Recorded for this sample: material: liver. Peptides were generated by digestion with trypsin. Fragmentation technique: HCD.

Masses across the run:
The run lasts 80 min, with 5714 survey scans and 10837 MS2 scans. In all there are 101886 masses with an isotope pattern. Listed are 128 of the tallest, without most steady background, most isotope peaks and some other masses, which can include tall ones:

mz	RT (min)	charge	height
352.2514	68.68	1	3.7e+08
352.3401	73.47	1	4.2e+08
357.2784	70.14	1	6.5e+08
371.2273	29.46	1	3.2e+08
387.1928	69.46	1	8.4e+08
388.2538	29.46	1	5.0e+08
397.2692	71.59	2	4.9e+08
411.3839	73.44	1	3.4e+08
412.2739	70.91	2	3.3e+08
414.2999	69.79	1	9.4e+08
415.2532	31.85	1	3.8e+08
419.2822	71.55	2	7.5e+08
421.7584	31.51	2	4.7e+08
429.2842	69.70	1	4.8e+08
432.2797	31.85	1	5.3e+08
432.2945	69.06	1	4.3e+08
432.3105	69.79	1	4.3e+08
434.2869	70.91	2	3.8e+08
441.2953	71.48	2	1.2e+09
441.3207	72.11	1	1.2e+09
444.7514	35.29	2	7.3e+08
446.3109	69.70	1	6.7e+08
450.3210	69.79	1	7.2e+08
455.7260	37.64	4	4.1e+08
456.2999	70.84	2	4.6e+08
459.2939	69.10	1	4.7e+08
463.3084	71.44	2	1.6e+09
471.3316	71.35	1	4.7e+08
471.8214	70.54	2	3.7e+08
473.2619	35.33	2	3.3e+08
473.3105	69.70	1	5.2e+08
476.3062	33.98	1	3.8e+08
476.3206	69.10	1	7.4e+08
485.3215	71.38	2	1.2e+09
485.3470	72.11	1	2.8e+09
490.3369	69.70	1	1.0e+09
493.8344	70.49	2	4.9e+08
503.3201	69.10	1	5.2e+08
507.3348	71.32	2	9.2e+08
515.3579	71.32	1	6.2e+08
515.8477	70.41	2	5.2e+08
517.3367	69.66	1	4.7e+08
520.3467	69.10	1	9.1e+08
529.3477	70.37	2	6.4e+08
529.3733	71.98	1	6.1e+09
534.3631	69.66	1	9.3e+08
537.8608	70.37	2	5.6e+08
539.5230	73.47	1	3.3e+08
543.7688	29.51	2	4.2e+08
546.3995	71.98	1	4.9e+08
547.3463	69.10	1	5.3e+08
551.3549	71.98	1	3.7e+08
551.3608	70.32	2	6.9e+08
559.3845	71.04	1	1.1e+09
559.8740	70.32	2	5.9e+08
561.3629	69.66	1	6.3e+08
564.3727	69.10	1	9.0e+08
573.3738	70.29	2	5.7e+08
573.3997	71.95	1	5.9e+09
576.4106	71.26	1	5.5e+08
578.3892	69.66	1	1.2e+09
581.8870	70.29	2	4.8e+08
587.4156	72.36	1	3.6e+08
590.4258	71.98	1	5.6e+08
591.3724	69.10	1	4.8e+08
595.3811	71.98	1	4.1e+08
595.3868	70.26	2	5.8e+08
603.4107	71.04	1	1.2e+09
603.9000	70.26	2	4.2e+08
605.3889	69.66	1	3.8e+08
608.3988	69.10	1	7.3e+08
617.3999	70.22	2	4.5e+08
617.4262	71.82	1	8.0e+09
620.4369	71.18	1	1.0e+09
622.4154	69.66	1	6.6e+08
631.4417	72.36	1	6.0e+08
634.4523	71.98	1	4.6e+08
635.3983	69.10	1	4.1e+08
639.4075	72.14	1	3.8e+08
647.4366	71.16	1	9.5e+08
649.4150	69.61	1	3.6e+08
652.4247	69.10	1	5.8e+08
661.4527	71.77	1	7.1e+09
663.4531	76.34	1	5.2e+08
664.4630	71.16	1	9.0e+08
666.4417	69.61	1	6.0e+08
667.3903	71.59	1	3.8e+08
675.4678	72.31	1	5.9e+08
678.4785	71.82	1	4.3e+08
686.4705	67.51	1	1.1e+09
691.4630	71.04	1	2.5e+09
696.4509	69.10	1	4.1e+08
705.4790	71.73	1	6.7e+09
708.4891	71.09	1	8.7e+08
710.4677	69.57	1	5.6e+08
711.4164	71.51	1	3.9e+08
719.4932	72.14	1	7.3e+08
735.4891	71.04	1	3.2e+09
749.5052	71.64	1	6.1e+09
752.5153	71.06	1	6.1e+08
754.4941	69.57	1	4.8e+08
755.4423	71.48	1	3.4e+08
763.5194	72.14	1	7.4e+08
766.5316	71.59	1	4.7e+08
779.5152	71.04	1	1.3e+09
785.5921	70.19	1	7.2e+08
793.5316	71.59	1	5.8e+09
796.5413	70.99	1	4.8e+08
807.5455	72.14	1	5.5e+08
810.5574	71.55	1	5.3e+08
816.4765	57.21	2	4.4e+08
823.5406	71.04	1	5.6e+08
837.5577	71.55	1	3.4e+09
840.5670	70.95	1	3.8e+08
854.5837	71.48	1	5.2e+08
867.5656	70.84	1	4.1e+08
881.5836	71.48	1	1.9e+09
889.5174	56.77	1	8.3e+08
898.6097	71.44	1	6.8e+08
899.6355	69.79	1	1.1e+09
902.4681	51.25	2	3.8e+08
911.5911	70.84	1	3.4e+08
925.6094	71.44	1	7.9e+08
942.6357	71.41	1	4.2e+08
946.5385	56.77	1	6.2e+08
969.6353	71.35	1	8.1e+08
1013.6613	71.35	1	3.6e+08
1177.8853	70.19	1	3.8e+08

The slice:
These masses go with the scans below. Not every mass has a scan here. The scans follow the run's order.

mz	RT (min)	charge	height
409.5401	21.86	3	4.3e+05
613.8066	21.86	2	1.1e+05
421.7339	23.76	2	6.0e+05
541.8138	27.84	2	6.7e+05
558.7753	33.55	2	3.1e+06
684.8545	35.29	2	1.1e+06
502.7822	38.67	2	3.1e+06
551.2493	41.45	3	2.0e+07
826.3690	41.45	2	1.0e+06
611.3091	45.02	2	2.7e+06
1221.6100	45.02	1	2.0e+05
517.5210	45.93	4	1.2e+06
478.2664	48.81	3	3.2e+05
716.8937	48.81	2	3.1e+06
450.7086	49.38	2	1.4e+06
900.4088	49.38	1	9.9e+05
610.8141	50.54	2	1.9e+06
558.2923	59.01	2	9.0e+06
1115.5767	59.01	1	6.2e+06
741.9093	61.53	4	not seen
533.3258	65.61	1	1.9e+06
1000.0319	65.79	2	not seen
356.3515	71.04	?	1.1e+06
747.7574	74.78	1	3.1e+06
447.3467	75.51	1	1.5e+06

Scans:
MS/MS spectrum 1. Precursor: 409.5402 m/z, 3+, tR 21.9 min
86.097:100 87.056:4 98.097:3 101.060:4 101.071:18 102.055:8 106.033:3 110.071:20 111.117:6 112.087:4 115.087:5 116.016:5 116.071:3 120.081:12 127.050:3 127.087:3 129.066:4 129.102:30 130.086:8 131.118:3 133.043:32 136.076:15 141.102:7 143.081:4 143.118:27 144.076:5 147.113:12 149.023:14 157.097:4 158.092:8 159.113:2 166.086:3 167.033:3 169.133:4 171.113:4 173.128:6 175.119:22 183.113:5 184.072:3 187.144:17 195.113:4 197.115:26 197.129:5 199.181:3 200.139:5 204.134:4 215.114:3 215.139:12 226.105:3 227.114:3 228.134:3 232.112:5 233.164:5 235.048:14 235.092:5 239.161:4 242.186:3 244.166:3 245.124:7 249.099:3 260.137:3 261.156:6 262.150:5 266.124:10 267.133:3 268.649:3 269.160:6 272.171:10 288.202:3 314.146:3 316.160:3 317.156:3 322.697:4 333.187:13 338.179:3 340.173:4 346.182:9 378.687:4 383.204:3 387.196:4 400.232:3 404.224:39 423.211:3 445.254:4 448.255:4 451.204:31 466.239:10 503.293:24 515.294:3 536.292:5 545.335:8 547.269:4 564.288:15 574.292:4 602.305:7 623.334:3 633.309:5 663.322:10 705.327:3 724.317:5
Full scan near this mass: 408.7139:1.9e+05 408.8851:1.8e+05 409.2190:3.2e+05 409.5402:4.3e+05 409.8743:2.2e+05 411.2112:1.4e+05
Annotation:
86.097 imm L/I
101.071 imm Q
110.071 imm H
112.087 imm R-NH3
133.043 imm C(cam)
158.092 y1-NH3
175.119 y1
226.105 b4²⁺
245.124 y2-NH3
249.099 b2-NH3
262.150 y2
266.124 b2
314.146 int(QGQ)
316.160 y3-NH3
333.187 y3
387.196 y4-NH3
404.224 y4
423.211 a4
451.204 b4
503.293 y5
536.292 a5
564.288 b5
663.322 y6
724.317 b6
Suggested sequence: HQGQIC[Carbamidomethyl]VAASR - confident, 99%

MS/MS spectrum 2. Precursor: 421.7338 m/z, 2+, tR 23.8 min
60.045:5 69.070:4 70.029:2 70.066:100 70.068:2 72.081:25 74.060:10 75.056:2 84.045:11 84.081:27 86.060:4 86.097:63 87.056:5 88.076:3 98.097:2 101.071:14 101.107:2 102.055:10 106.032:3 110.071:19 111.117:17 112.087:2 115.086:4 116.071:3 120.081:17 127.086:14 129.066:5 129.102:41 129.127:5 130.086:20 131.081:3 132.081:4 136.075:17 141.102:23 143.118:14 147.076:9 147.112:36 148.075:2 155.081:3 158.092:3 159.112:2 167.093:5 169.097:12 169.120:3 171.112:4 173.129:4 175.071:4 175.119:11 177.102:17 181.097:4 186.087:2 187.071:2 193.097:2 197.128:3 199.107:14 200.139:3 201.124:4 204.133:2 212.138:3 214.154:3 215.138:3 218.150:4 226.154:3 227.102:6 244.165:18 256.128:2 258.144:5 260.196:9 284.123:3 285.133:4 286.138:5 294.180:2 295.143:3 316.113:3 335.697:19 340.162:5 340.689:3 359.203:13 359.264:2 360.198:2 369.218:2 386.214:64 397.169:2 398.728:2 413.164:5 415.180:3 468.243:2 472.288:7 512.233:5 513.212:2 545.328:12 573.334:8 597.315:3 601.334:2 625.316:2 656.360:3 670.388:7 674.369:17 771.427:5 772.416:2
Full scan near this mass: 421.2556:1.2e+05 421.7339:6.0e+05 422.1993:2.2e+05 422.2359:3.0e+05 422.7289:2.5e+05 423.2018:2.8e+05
Annotation:
70.066 imm P
72.081 imm V
84.045 imm E-H2O
84.081 imm K-NH3
86.097 imm L/I
101.107 imm K
102.055 imm E
129.102 y1-H2O
130.086 y1-NH3
141.102 a2
147.112 y1
169.097 b2
187.071 int(EG)
199.107 int(PE-CO)
227.102 int(PE)
260.196 y2
284.123 int(PEG)
286.138 int(GEV)
316.113 int(EGE)
359.264 y3
386.214 y7²⁺
413.164 int(PEGE)
415.180 int(EGEV)
512.233 int(PEGEV)
545.328 y5
625.316 int(PEGEVL)
656.360 y6-H2O
674.369 y6
771.427 y7
Suggested sequence: APEGEVLK - confident, 99%

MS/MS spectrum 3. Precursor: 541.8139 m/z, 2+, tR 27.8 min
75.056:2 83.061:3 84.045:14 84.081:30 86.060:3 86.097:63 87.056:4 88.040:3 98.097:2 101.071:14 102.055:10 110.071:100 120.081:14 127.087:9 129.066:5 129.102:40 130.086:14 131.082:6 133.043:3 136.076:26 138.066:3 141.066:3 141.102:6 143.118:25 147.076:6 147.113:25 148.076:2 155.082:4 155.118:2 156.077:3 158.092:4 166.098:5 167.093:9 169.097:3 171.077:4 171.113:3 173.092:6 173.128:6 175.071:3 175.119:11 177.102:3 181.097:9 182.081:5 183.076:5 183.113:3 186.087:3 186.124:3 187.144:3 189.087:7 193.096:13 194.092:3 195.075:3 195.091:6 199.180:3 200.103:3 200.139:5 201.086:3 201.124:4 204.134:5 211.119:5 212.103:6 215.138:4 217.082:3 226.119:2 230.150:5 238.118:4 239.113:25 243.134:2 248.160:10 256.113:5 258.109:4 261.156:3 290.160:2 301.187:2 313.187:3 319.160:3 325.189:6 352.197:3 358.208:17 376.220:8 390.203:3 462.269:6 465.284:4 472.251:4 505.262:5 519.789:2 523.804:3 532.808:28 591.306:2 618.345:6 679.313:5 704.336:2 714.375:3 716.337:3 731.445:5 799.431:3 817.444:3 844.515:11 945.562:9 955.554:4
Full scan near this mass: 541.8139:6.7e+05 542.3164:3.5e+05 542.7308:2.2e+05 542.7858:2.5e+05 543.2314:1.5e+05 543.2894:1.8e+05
Annotation:
84.045 imm E-H2O
84.081 imm K-NH3
86.097 imm L/I
101.071 int(GA-CO)
102.055 imm E
110.071 imm H
129.066 int(GA)
129.102 y1-H2O
130.086 y1-NH3
147.113 y1
155.082 int(AT-H2O)
173.092 int(AT)
187.144 int(TL-CO)
211.119 a2
215.138 int(TL)
230.150 y2-H2O
239.113 b2
243.134 int(IE)
248.160 y2
258.109 int(EGA)
301.187 y3-H2O
352.197 b3
358.208 y4-H2O
376.220 y4
465.284 b4
505.262 y5
532.808 prec-H2O²⁺
618.345 y6
844.515 y8
945.562 y9
Suggested sequence: HTLIIEGATK - confident, 99%

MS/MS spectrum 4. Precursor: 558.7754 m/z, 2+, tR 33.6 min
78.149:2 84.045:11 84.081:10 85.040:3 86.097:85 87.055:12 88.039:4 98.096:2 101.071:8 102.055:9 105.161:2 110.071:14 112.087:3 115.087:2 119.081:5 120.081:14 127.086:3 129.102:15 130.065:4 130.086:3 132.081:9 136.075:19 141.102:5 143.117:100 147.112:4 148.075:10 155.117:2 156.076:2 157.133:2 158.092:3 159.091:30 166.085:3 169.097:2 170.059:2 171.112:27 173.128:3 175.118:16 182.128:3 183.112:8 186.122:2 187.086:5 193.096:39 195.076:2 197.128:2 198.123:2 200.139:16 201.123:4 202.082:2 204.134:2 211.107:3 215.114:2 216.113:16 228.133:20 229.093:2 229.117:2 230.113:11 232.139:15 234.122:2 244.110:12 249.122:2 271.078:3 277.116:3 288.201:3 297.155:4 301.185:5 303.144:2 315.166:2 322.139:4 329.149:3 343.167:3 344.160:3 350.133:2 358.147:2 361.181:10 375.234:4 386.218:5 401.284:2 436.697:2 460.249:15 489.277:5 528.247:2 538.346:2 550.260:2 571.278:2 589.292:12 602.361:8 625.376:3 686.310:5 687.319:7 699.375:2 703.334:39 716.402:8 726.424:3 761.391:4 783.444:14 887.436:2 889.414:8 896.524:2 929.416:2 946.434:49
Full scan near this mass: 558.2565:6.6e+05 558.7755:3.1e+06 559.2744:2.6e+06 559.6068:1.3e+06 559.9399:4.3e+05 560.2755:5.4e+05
Annotation:
84.045 imm E-H2O
87.055 imm N
102.055 imm E
112.087 imm R-NH3
143.117 a2
158.092 y1-NH3
159.091 imm W
171.112 b2
175.118 y1
200.139 a3
201.123 int(EV-CO)
211.107 int(EV-H2O)
215.114 y2-NH3
228.133 b3
229.117 int(EV)
232.139 y2
343.167 y3-H2O
358.147 int(GWN)
361.181 y3
436.697 y7-NH3²⁺
460.249 y4
550.260 prec-NH3²⁺
571.278 y5-H2O
589.292 y5
686.310 y6-NH3
703.334 y6
889.414 y7
929.416 y8-NH3
946.434 y8
Suggested sequence: AVGWNEVEGR - confident, 99%

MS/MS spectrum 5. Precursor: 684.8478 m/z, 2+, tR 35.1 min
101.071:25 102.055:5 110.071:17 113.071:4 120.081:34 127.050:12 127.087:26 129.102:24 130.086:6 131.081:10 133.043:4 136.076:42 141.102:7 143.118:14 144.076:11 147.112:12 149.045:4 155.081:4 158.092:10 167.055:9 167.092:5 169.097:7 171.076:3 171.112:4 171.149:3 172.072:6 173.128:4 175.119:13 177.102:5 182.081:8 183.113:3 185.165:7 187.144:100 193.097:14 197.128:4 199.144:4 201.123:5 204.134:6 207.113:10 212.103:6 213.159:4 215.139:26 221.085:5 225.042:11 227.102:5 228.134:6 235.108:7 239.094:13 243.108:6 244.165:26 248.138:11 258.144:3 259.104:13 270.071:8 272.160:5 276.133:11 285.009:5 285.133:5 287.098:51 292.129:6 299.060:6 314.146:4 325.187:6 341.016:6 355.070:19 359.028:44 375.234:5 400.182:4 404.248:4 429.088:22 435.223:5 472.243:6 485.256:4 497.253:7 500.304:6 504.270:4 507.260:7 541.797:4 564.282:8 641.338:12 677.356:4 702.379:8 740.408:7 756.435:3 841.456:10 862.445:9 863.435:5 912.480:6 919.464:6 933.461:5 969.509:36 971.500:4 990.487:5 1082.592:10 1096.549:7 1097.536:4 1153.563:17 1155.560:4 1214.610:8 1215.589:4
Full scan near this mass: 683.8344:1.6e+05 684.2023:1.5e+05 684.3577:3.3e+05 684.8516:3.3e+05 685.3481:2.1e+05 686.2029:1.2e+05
Annotation:
102.055 imm E
110.071 imm H
144.076 a1
158.092 y1-NH3
172.072 b1
175.119 y1
259.104 a2
270.071 b2-NH3
272.160 int(ATV)
287.098 b2
375.234 y3
400.182 b3
485.256 y9²⁺
504.270 y4
541.797 y10²⁺
641.338 y5
740.408 y6
841.456 y7
912.480 y8
969.509 y9
1082.592 y10
Suggested sequence: [Carbamidomethyl]-NDIGATVHELSR - likely, 70%; else ND[Carbamidomethyl]IGATVHELSR - unlikely, 10%; else something unlisted - unlikely, 20%
Same sequence; the site is what is uncertain.

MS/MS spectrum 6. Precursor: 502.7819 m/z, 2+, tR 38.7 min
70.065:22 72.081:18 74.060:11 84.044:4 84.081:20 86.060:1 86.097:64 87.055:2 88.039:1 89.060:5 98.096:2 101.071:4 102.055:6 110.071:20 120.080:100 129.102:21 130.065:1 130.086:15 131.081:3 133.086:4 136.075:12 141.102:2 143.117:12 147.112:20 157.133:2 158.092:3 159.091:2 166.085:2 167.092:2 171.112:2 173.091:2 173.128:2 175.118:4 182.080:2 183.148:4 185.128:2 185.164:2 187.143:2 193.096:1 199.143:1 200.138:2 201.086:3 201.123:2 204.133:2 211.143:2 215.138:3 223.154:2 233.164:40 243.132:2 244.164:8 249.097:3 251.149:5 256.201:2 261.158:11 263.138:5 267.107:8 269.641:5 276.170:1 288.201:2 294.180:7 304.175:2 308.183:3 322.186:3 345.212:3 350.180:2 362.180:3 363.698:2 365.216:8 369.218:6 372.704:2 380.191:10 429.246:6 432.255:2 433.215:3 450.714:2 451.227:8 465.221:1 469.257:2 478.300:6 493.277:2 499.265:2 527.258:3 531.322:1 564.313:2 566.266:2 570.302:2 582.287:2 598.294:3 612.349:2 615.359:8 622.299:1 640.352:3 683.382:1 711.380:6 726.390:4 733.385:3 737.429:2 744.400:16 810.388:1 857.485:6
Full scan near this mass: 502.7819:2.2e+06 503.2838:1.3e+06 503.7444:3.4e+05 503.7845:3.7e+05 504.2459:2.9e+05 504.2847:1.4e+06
Annotation:
84.044 imm E-H2O
84.081 imm K-NH3
86.097 imm L/I
102.055 imm E
110.071 imm H
120.080 imm F
129.102 y1-H2O
130.086 y1-NH3
147.112 y1
157.133 int(LA-CO)
185.128 int(LA)
215.138 int(LE-CO)
223.154 int(HL-CO)
233.164 a2
243.132 int(LE)
249.097 int(EH-H2O)
251.149 int(HL)
261.158 b2
267.107 int(EH)
276.170 y2-H2O
294.180 y2
308.183 y5²⁺
322.186 int(HLA)
362.180 int(LEH-H2O)
363.698 y6-H2O²⁺
365.216 y3
372.704 y6²⁺
380.191 int(LEH)
429.246 y7²⁺
451.227 int(EHLA)
469.257 int(HLAF)
478.300 y4
493.277 int(LEHL)
499.265 a4
527.258 b4
615.359 y5
683.382 a6
711.380 b6
726.390 y6-H2O
744.400 y6
857.485 y7
Suggested sequence: FLEHLAFK - confident, 99%

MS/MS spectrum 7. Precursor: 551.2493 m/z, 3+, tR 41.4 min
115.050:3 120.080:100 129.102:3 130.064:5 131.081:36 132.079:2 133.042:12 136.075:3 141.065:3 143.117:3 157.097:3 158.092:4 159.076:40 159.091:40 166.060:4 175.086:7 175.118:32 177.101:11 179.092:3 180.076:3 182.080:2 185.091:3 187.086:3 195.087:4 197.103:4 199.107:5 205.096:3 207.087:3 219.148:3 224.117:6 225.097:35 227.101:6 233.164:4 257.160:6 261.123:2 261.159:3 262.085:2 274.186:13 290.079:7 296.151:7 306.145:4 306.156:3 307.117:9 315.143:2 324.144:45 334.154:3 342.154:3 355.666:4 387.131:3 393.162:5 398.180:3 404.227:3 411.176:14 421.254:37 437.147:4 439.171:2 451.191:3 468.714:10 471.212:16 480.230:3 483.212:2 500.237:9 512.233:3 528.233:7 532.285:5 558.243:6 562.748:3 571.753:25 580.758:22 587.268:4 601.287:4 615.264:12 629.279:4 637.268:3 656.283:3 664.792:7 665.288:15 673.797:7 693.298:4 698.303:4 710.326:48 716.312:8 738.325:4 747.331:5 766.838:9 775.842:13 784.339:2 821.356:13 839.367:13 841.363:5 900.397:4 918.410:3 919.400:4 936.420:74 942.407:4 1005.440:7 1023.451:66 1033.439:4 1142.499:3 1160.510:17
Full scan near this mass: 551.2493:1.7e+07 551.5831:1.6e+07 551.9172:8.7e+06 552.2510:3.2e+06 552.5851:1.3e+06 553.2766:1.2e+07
Annotation:
120.080 imm F
131.081 a2
133.042 imm C(cam)
141.065 b2-H2O
157.097 int(SP-CO)
158.092 y1-NH3
159.076 b2
159.091 imm W
175.118 y1
177.101 int(GF-CO)
185.091 int(SP)
197.103 int(HS-CO)
199.107 int(PE-CO)
205.096 int(GF)
207.087 int(HS-H2O)
225.097 int(HS)
227.101 int(PE)
257.160 y2-NH3
262.085 int(EC[Carbamidomethyl]-CO)
274.186 y2
290.079 int(EC[Carbamidomethyl])
296.151 int(WH-CO)
306.145 b3
306.156 int(FW-CO)
315.143 b5²⁺
324.144 int(WH)
334.154 int(FW)
355.666 y5²⁺
387.131 int(PEC[Carbamidomethyl])
393.162 int(WHS-H2O)
398.180 b7-H2O²⁺
404.227 y3-NH3
411.176 int(WHS)
421.254 y3
437.147 int(C[Carbamidomethyl]EF)
451.191 int(HSPE)
468.714 y7²⁺
471.212 int(FWH)
512.233 y8²⁺
528.233 int(GFWH)
532.285 y4-H2O
558.243 int(FWHS)
571.753 y9-H2O²⁺
580.758 y9²⁺
601.287 a5
629.279 b5
664.792 y10-H2O²⁺
665.288 y10-NH3²⁺
673.797 y10²⁺
693.298 y5-NH3
698.303 b6-H2O
710.326 y5
716.312 b6
738.325 y11-H2O²⁺
747.331 y11²⁺
766.838 y12-H2O²⁺
775.842 y12²⁺
821.356 y6-H2O
839.367 y6
918.410 y7-H2O
919.400 y7-NH3
936.420 y7
942.407 b8
1005.440 y8-H2O
1023.451 y8
1142.499 y9-H2O
1160.510 y9
Suggested sequence: TGFWHSPEC[Carbamidomethyl]EFVR - confident, 99%

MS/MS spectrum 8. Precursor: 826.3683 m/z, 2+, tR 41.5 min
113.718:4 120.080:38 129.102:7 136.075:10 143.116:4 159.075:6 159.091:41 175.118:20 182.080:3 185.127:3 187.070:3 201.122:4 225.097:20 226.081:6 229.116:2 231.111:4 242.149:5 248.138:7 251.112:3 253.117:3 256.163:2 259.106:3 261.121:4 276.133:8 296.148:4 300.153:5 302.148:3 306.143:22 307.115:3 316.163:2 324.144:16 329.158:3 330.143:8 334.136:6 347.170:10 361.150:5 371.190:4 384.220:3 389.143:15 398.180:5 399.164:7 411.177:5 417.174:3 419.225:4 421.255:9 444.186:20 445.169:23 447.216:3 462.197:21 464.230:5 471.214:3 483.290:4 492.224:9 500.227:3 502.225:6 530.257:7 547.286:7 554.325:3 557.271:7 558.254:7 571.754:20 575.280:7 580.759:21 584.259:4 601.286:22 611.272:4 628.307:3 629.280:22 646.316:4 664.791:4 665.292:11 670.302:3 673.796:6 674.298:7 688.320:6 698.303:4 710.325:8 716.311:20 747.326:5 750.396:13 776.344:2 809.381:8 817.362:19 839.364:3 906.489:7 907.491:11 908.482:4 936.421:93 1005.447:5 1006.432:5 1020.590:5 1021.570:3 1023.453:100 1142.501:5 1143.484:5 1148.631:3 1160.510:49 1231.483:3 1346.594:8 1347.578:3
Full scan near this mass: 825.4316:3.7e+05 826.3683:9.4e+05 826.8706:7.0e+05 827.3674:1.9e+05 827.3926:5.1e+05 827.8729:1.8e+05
The same neutral mass as scan 7, in a different charge state and at about the same time. Recurring here: that scan's y5, y6, y7, y8, y9, y9²⁺, y10²⁺ and y11²⁺.
Annotation:
120.080 imm F
159.075 b2
159.091 imm W
175.118 y1
225.097 int(HS)
296.148 int(WH-CO)
306.143 b3
324.144 int(WH)
398.180 b7-H2O²⁺
411.177 y6-H2O²⁺
421.255 y3
464.230 a4
471.214 int(FWH)
492.224 b4
571.754 y9-H2O²⁺
580.759 y9²⁺
601.286 a5
611.272 b5-H2O
629.280 b5
664.791 y10-H2O²⁺
665.292 y10-NH3²⁺
673.796 y10²⁺
674.298 y10²⁺ isotope
688.320 a6
698.303 b6-H2O
710.325 y5
716.311 b6
747.326 y11²⁺
817.362 prec-H2O²⁺
839.364 y6
936.421 y7
1005.447 y8-H2O
1006.432 y8-NH3
1023.453 y8
1142.501 y9-H2O
1143.484 y9-NH3
1160.510 y9
1231.483 b10
1346.594 y10
Suggested sequence: TGFWHSPEC[Carbamidomethyl]EFVR - confident, 99%

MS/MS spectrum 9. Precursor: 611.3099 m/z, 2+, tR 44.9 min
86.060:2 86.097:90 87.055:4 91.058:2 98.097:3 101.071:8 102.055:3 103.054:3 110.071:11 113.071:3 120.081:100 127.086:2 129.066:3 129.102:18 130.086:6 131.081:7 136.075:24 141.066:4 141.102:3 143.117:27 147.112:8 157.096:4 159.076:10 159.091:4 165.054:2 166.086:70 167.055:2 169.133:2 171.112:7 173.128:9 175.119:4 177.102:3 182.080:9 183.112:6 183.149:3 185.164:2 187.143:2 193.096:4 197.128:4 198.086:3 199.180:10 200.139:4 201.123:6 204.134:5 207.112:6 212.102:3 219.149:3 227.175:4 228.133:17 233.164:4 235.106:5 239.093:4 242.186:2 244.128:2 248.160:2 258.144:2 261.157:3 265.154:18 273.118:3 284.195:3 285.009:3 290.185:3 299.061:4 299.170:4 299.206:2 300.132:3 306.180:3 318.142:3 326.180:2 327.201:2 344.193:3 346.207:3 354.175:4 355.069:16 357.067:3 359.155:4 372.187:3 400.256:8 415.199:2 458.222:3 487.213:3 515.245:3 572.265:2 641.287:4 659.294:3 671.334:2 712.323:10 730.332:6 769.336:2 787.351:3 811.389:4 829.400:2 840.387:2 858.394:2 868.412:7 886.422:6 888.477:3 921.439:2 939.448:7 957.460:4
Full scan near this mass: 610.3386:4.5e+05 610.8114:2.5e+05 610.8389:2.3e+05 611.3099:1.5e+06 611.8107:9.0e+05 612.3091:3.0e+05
Annotation:
120.081 imm F
131.081 a2
141.066 b2-H2O
159.076 b2
166.086 y1
198.086 b3-H2O
228.133 int(AVG)
244.128 int(TAA)
265.154 y2
273.118 b4
299.170 int(AAVG)
327.201 int(VGAV)
344.193 a5
354.175 b5-H2O
359.155 int(DTAA)
372.187 b5
487.213 b6
641.287 b8-H2O
659.294 b8
712.323 b9-H2O
730.332 b9
811.389 b10-H2O
829.400 b10
868.412 b11-H2O
886.422 b11
939.448 b12-H2O
957.460 b12
Suggested sequence: GTGGVDTAAVGAVF - confident, 99%

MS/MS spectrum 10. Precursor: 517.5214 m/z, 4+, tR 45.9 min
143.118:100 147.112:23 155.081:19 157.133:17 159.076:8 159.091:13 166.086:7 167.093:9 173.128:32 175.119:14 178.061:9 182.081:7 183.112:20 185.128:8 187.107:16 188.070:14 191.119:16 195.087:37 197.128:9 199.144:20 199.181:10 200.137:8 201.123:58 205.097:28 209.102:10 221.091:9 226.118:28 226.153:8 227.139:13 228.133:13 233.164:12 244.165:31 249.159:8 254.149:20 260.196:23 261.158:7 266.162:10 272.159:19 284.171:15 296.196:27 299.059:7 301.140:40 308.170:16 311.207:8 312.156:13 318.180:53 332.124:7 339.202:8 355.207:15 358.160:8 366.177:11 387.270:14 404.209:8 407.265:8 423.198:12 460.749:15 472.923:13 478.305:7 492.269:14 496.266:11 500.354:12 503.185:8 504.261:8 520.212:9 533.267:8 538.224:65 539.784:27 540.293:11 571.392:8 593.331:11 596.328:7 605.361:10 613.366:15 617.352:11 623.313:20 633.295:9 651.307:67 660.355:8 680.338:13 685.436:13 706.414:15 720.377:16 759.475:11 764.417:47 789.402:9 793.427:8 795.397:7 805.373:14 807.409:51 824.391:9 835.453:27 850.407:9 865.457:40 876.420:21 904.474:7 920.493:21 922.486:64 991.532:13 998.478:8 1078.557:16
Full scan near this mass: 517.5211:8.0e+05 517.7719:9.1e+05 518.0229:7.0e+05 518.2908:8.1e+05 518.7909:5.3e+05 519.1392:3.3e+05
Annotation:
147.112 y1
167.093 a2
195.087 b2
226.118 int(PGA)
254.149 int(ALS-H2O)
266.162 y2-H2O
272.159 int(ALS)
284.171 y2
308.170 b3
339.202 int(LPGA)
355.207 y3
366.177 int(HLD)
404.209 y7²⁺
423.198 b4
460.749 y8²⁺
472.923 y14³⁺
492.269 y4
496.266 y9²⁺
520.212 b5-H2O
538.224 b5
539.784 y10²⁺
596.328 y11²⁺
623.313 a6
633.295 b6-H2O
651.307 b6
660.355 y13²⁺
720.377 y6
789.402 y7-H2O
807.409 y7
876.420 b9
920.493 y8
991.532 y9
1078.557 y10
Suggested sequence: GHLDDLPGALSALSDLHAHK - confident, 99%

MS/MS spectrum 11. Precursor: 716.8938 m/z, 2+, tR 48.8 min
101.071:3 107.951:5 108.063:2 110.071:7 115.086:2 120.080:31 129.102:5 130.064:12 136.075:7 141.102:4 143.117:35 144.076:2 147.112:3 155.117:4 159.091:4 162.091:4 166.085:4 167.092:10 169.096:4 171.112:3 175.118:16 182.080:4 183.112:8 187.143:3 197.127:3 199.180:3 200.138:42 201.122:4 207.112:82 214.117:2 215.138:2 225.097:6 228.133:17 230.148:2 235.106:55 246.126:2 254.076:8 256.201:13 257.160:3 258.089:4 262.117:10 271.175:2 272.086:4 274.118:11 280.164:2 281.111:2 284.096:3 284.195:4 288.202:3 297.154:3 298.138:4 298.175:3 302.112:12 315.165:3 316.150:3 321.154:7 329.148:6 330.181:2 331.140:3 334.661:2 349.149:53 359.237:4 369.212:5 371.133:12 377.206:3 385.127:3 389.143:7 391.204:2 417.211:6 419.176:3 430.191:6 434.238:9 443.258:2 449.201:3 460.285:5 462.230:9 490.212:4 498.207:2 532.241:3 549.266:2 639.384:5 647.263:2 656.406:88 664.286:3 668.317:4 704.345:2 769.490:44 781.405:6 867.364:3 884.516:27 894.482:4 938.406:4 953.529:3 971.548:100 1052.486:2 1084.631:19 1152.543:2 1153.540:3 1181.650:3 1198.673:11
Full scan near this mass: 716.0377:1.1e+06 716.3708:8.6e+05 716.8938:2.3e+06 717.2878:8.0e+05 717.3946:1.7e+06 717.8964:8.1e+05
Annotation:
120.080 imm F
175.118 y1
183.112 int(IS-H2O)
197.127 int(PV)
200.138 int(NI-CO)
201.122 int(IS)
207.112 a2
228.133 int(NI)
235.106 b2
262.117 int(FN)
271.175 y2-NH3
280.164 int(PVT-H2O)
288.202 y2
297.154 int(NIS-H2O)
298.138 int(ISD-H2O)
298.175 int(PVT)
315.165 int(NIS)
316.150 int(ISD)
321.154 a3
331.140 b3-H2O
349.149 b3
359.237 y3
369.212 int(PVTA)
430.191 int(NISD)
434.238 a4
443.258 y4-NH3
460.285 y4
462.230 b4
532.241 b5-NH3
549.266 b5
639.384 y6-NH3
647.263 b6-NH3
656.406 y6
664.286 b6
769.490 y7
884.516 y8
953.529 y9-H2O
971.548 y9
1084.631 y10
1181.650 y11-NH3
1198.673 y11
Suggested sequence: SFNISDIPVTAIR - confident, 99%

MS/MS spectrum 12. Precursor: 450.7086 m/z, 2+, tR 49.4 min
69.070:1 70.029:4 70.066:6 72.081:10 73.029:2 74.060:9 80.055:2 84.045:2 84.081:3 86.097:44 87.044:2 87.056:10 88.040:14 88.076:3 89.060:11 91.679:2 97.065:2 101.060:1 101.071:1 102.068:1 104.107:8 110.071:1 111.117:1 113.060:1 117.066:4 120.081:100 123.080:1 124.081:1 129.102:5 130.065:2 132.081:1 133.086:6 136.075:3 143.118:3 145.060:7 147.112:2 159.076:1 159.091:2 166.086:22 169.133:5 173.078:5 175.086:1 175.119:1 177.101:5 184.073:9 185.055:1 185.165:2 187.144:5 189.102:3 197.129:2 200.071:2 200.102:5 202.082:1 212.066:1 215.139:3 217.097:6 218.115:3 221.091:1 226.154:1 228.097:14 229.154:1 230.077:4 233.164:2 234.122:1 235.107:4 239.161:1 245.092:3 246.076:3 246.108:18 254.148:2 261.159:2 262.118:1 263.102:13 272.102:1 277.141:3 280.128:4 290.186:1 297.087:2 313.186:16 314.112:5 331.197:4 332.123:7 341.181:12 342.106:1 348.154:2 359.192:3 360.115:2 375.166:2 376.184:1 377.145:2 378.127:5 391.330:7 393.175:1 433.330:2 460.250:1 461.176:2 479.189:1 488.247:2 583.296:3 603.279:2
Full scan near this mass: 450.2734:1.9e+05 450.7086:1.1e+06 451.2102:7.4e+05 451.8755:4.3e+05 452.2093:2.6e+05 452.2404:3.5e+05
Annotation:
74.060 imm T
86.097 imm L/I
87.056 imm N
88.040 imm D
117.066 a2
120.081 imm F
145.060 b2
159.076 int(GT)
166.086 y1
187.144 int(TI-CO)
197.129 int(TI-H2O)
202.082 int(DN-CO)
215.139 int(TI)
218.115 a3
228.097 b3-H2O
230.077 int(DN)
233.164 int(IF-CO)
246.108 b3
261.159 int(IF)
262.118 y2-H2O
263.102 y2-NH3
280.128 y2
331.197 a4
341.181 b4-H2O
359.192 b4
376.184 int(IFD)
377.145 y3-H2O
378.127 y3-NH3
488.247 b5-H2O
603.279 b6-H2O
Suggested sequence: SGTIFDNF - probable, 95%

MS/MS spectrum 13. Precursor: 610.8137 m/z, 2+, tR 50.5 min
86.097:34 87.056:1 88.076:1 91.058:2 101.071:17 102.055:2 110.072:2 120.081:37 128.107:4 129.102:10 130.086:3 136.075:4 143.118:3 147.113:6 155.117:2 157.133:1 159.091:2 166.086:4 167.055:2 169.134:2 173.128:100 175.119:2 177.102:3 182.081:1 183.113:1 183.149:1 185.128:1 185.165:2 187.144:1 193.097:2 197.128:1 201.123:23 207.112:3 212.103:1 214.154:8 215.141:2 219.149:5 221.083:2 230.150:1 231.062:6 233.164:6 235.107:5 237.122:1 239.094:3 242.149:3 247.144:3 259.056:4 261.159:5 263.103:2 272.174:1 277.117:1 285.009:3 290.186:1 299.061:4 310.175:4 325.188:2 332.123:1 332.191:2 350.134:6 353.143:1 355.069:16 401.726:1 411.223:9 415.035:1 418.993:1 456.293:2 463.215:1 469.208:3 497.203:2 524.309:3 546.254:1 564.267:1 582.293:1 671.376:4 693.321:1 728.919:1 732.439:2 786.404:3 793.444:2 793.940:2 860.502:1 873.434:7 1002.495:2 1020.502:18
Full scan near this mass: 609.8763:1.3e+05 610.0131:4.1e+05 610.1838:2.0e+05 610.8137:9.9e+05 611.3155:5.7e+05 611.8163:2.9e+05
Annotation:
86.097 imm L/I
120.081 imm F
129.102 y1-H2O
130.086 y1-NH3
136.075 imm Y
147.113 y1
173.128 a2
183.113 b2-H2O
201.123 b2
207.112 int(FS-CO)
219.149 int(VF-CO)
233.164 int(FL-CO)
235.107 int(FS)
247.144 int(VF)
261.159 int(FL)
263.103 int(DF)
310.175 y2
332.123 int(FSD-H2O)
350.134 int(FSD)
411.223 y3
463.215 int(SDFL)
497.203 int(FSDF)
524.309 y4
671.376 y5
786.404 y6
873.434 y7
1002.495 y8-H2O
1020.502 y8
Suggested sequence: TVFSDFLTYK - confident, 99%

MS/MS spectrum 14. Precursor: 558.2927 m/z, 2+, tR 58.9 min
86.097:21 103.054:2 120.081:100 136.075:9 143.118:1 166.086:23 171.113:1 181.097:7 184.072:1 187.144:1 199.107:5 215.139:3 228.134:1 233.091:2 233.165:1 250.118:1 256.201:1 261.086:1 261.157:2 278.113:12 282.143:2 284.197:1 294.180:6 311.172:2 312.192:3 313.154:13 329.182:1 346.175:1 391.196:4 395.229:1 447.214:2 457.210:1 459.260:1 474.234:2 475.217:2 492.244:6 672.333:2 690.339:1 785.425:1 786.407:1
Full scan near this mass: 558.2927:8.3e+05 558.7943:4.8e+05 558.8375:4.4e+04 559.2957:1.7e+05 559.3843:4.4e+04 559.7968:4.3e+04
Annotation:
86.097 imm L/I
120.081 imm F
136.075 imm Y
166.086 y1
171.113 int(TP-CO)
181.097 int(TP-H2O)
187.144 int(LT-CO)
199.107 int(TP)
215.139 int(LT)
228.134 int(NL)
233.165 int(IF-CO)
250.118 a2
261.086 b2-NH3
261.157 int(IF)
278.113 b2
294.180 int(LTP-H2O)
311.172 int(NLT-H2O)
312.192 int(LTP)
313.154 y2
329.182 int(NLT)
391.196 b3
459.260 int(PTIF)
474.234 b4-H2O
475.217 b4-NH3
492.244 b4
672.333 b6-H2O
690.339 b6
786.407 b7-NH3
Suggested sequence: YNLTPTIFF - confident, 99%

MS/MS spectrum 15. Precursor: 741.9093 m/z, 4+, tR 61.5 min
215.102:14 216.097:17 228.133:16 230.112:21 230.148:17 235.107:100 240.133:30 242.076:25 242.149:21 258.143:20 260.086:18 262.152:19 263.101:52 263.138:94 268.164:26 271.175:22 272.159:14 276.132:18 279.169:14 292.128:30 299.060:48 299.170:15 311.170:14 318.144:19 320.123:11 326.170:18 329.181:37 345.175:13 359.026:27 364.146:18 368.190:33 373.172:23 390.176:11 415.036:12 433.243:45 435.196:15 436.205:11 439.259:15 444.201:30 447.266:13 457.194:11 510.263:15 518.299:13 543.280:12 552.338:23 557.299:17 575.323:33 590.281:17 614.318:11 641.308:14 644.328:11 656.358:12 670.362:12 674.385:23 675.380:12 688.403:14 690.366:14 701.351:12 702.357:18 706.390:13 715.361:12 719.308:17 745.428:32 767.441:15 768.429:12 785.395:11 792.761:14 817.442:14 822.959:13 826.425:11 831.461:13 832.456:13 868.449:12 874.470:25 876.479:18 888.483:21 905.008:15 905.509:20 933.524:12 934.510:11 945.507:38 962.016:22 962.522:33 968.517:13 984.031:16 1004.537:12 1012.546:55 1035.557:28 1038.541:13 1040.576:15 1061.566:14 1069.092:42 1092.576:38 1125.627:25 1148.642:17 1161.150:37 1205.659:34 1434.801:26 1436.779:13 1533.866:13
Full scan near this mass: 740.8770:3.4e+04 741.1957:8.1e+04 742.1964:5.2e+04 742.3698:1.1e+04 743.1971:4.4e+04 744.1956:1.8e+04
Annotation:
240.133 int(SGI-H2O)
242.076 int(DSG-H2O)
242.149 int(GIA)
258.143 int(SGI)
260.086 int(DSG)
262.152 y2
272.159 b3
299.170 int(AVQ)
311.170 int(LTN-H2O)
329.181 int(LTN)
373.172 int(AVDS)
390.176 int(NFQ)
447.266 y3
575.323 y4
644.328 b7
674.385 y5
715.361 b8
745.428 y6
767.441 y13²⁺
822.959 y14-NH3²⁺
831.461 y14²⁺
874.470 y7
905.008 y15²⁺
905.509 y15²⁺ isotope
945.507 y8
962.016 y16²⁺
962.522 y16²⁺ isotope
1012.546 y17²⁺
1069.092 y18²⁺
1092.576 y9
1125.627 y19²⁺
1161.150 y20²⁺
1205.659 y10
1434.801 y12
1533.866 y13
Suggested sequence: TAVDSGIALLTNFQVTKLFAEAVQK[Carbamidomethyl]SR - probable, 90%

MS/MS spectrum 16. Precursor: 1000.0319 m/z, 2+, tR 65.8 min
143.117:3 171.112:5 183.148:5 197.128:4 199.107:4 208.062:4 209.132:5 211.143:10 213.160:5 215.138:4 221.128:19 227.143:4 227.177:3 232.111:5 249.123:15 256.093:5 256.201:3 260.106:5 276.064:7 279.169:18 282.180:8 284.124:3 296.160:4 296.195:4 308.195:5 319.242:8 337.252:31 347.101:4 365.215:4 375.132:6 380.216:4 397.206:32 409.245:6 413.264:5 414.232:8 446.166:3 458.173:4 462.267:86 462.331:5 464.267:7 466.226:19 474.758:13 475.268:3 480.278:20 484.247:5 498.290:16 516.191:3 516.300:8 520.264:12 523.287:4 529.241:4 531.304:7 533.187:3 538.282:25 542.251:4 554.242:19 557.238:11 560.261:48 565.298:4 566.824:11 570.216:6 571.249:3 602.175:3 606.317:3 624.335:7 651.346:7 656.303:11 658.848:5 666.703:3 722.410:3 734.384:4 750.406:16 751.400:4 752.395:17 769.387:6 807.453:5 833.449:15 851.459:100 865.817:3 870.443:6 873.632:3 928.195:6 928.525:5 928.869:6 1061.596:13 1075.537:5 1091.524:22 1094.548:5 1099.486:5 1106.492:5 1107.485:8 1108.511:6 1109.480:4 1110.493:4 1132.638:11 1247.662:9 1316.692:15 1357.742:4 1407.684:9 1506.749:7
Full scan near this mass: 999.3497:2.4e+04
Annotation:
171.112 a2
199.107 b2
279.169 y2
282.180 int(PLA)
296.160 b3
308.195 int(PPL)
347.101 int(ADC[Carbamidomethyl])
365.215 int(PPLG)
375.132 int(DC[Carbamidomethyl]V)
380.216 y3
397.206 int(PLAD)
409.245 b4
446.166 int(ADC[Carbamidomethyl]V)
523.287 int(PPLGSA)
557.238 int(PLADC[Carbamidomethyl])
606.317 b7-H2O
624.335 b7
656.303 int(PLADC[Carbamidomethyl]V)
734.384 b8-H2O
752.395 b8
833.449 b9-H2O
851.459 b9
1061.596 b11
1132.638 b12
1247.662 b13
1407.684 b14
1506.749 b15
Suggested sequence: TPPLGSAQVPLADC[Carbamidomethyl]VLTFL - confident, 99%

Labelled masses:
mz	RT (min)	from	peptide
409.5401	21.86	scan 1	HQGQIC[Carbamidomethyl]VAASR
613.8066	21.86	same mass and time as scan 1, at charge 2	HQGQIC[Carbamidomethyl]VAASR
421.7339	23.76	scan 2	APEGEVLK
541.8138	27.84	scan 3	HTLIIEGATK
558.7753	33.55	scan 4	AVGWNEVEGR
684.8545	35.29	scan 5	[Carbamidomethyl]-NDIGATVHELSR (uncertain)
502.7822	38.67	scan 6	FLEHLAFK
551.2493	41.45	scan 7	TGFWHSPEC[Carbamidomethyl]EFVR
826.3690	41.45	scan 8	TGFWHSPEC[Carbamidomethyl]EFVR
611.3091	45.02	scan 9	GTGGVDTAAVGAVF
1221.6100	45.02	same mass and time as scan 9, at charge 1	GTGGVDTAAVGAVF
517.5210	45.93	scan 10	GHLDDLPGALSALSDLHAHK
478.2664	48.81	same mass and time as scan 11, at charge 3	SFNISDIPVTAIR
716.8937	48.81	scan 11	SFNISDIPVTAIR
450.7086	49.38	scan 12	SGTIFDNF
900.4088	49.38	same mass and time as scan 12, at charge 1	SGTIFDNF
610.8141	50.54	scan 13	TVFSDFLTYK
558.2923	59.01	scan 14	YNLTPTIFF
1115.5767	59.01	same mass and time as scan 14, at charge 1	YNLTPTIFF
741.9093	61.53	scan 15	TAVDSGIALLTNFQVTKLFAEAVQK[Carbamidomethyl]SR
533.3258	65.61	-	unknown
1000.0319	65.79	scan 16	TPPLGSAQVPLADC[Carbamidomethyl]VLTFL
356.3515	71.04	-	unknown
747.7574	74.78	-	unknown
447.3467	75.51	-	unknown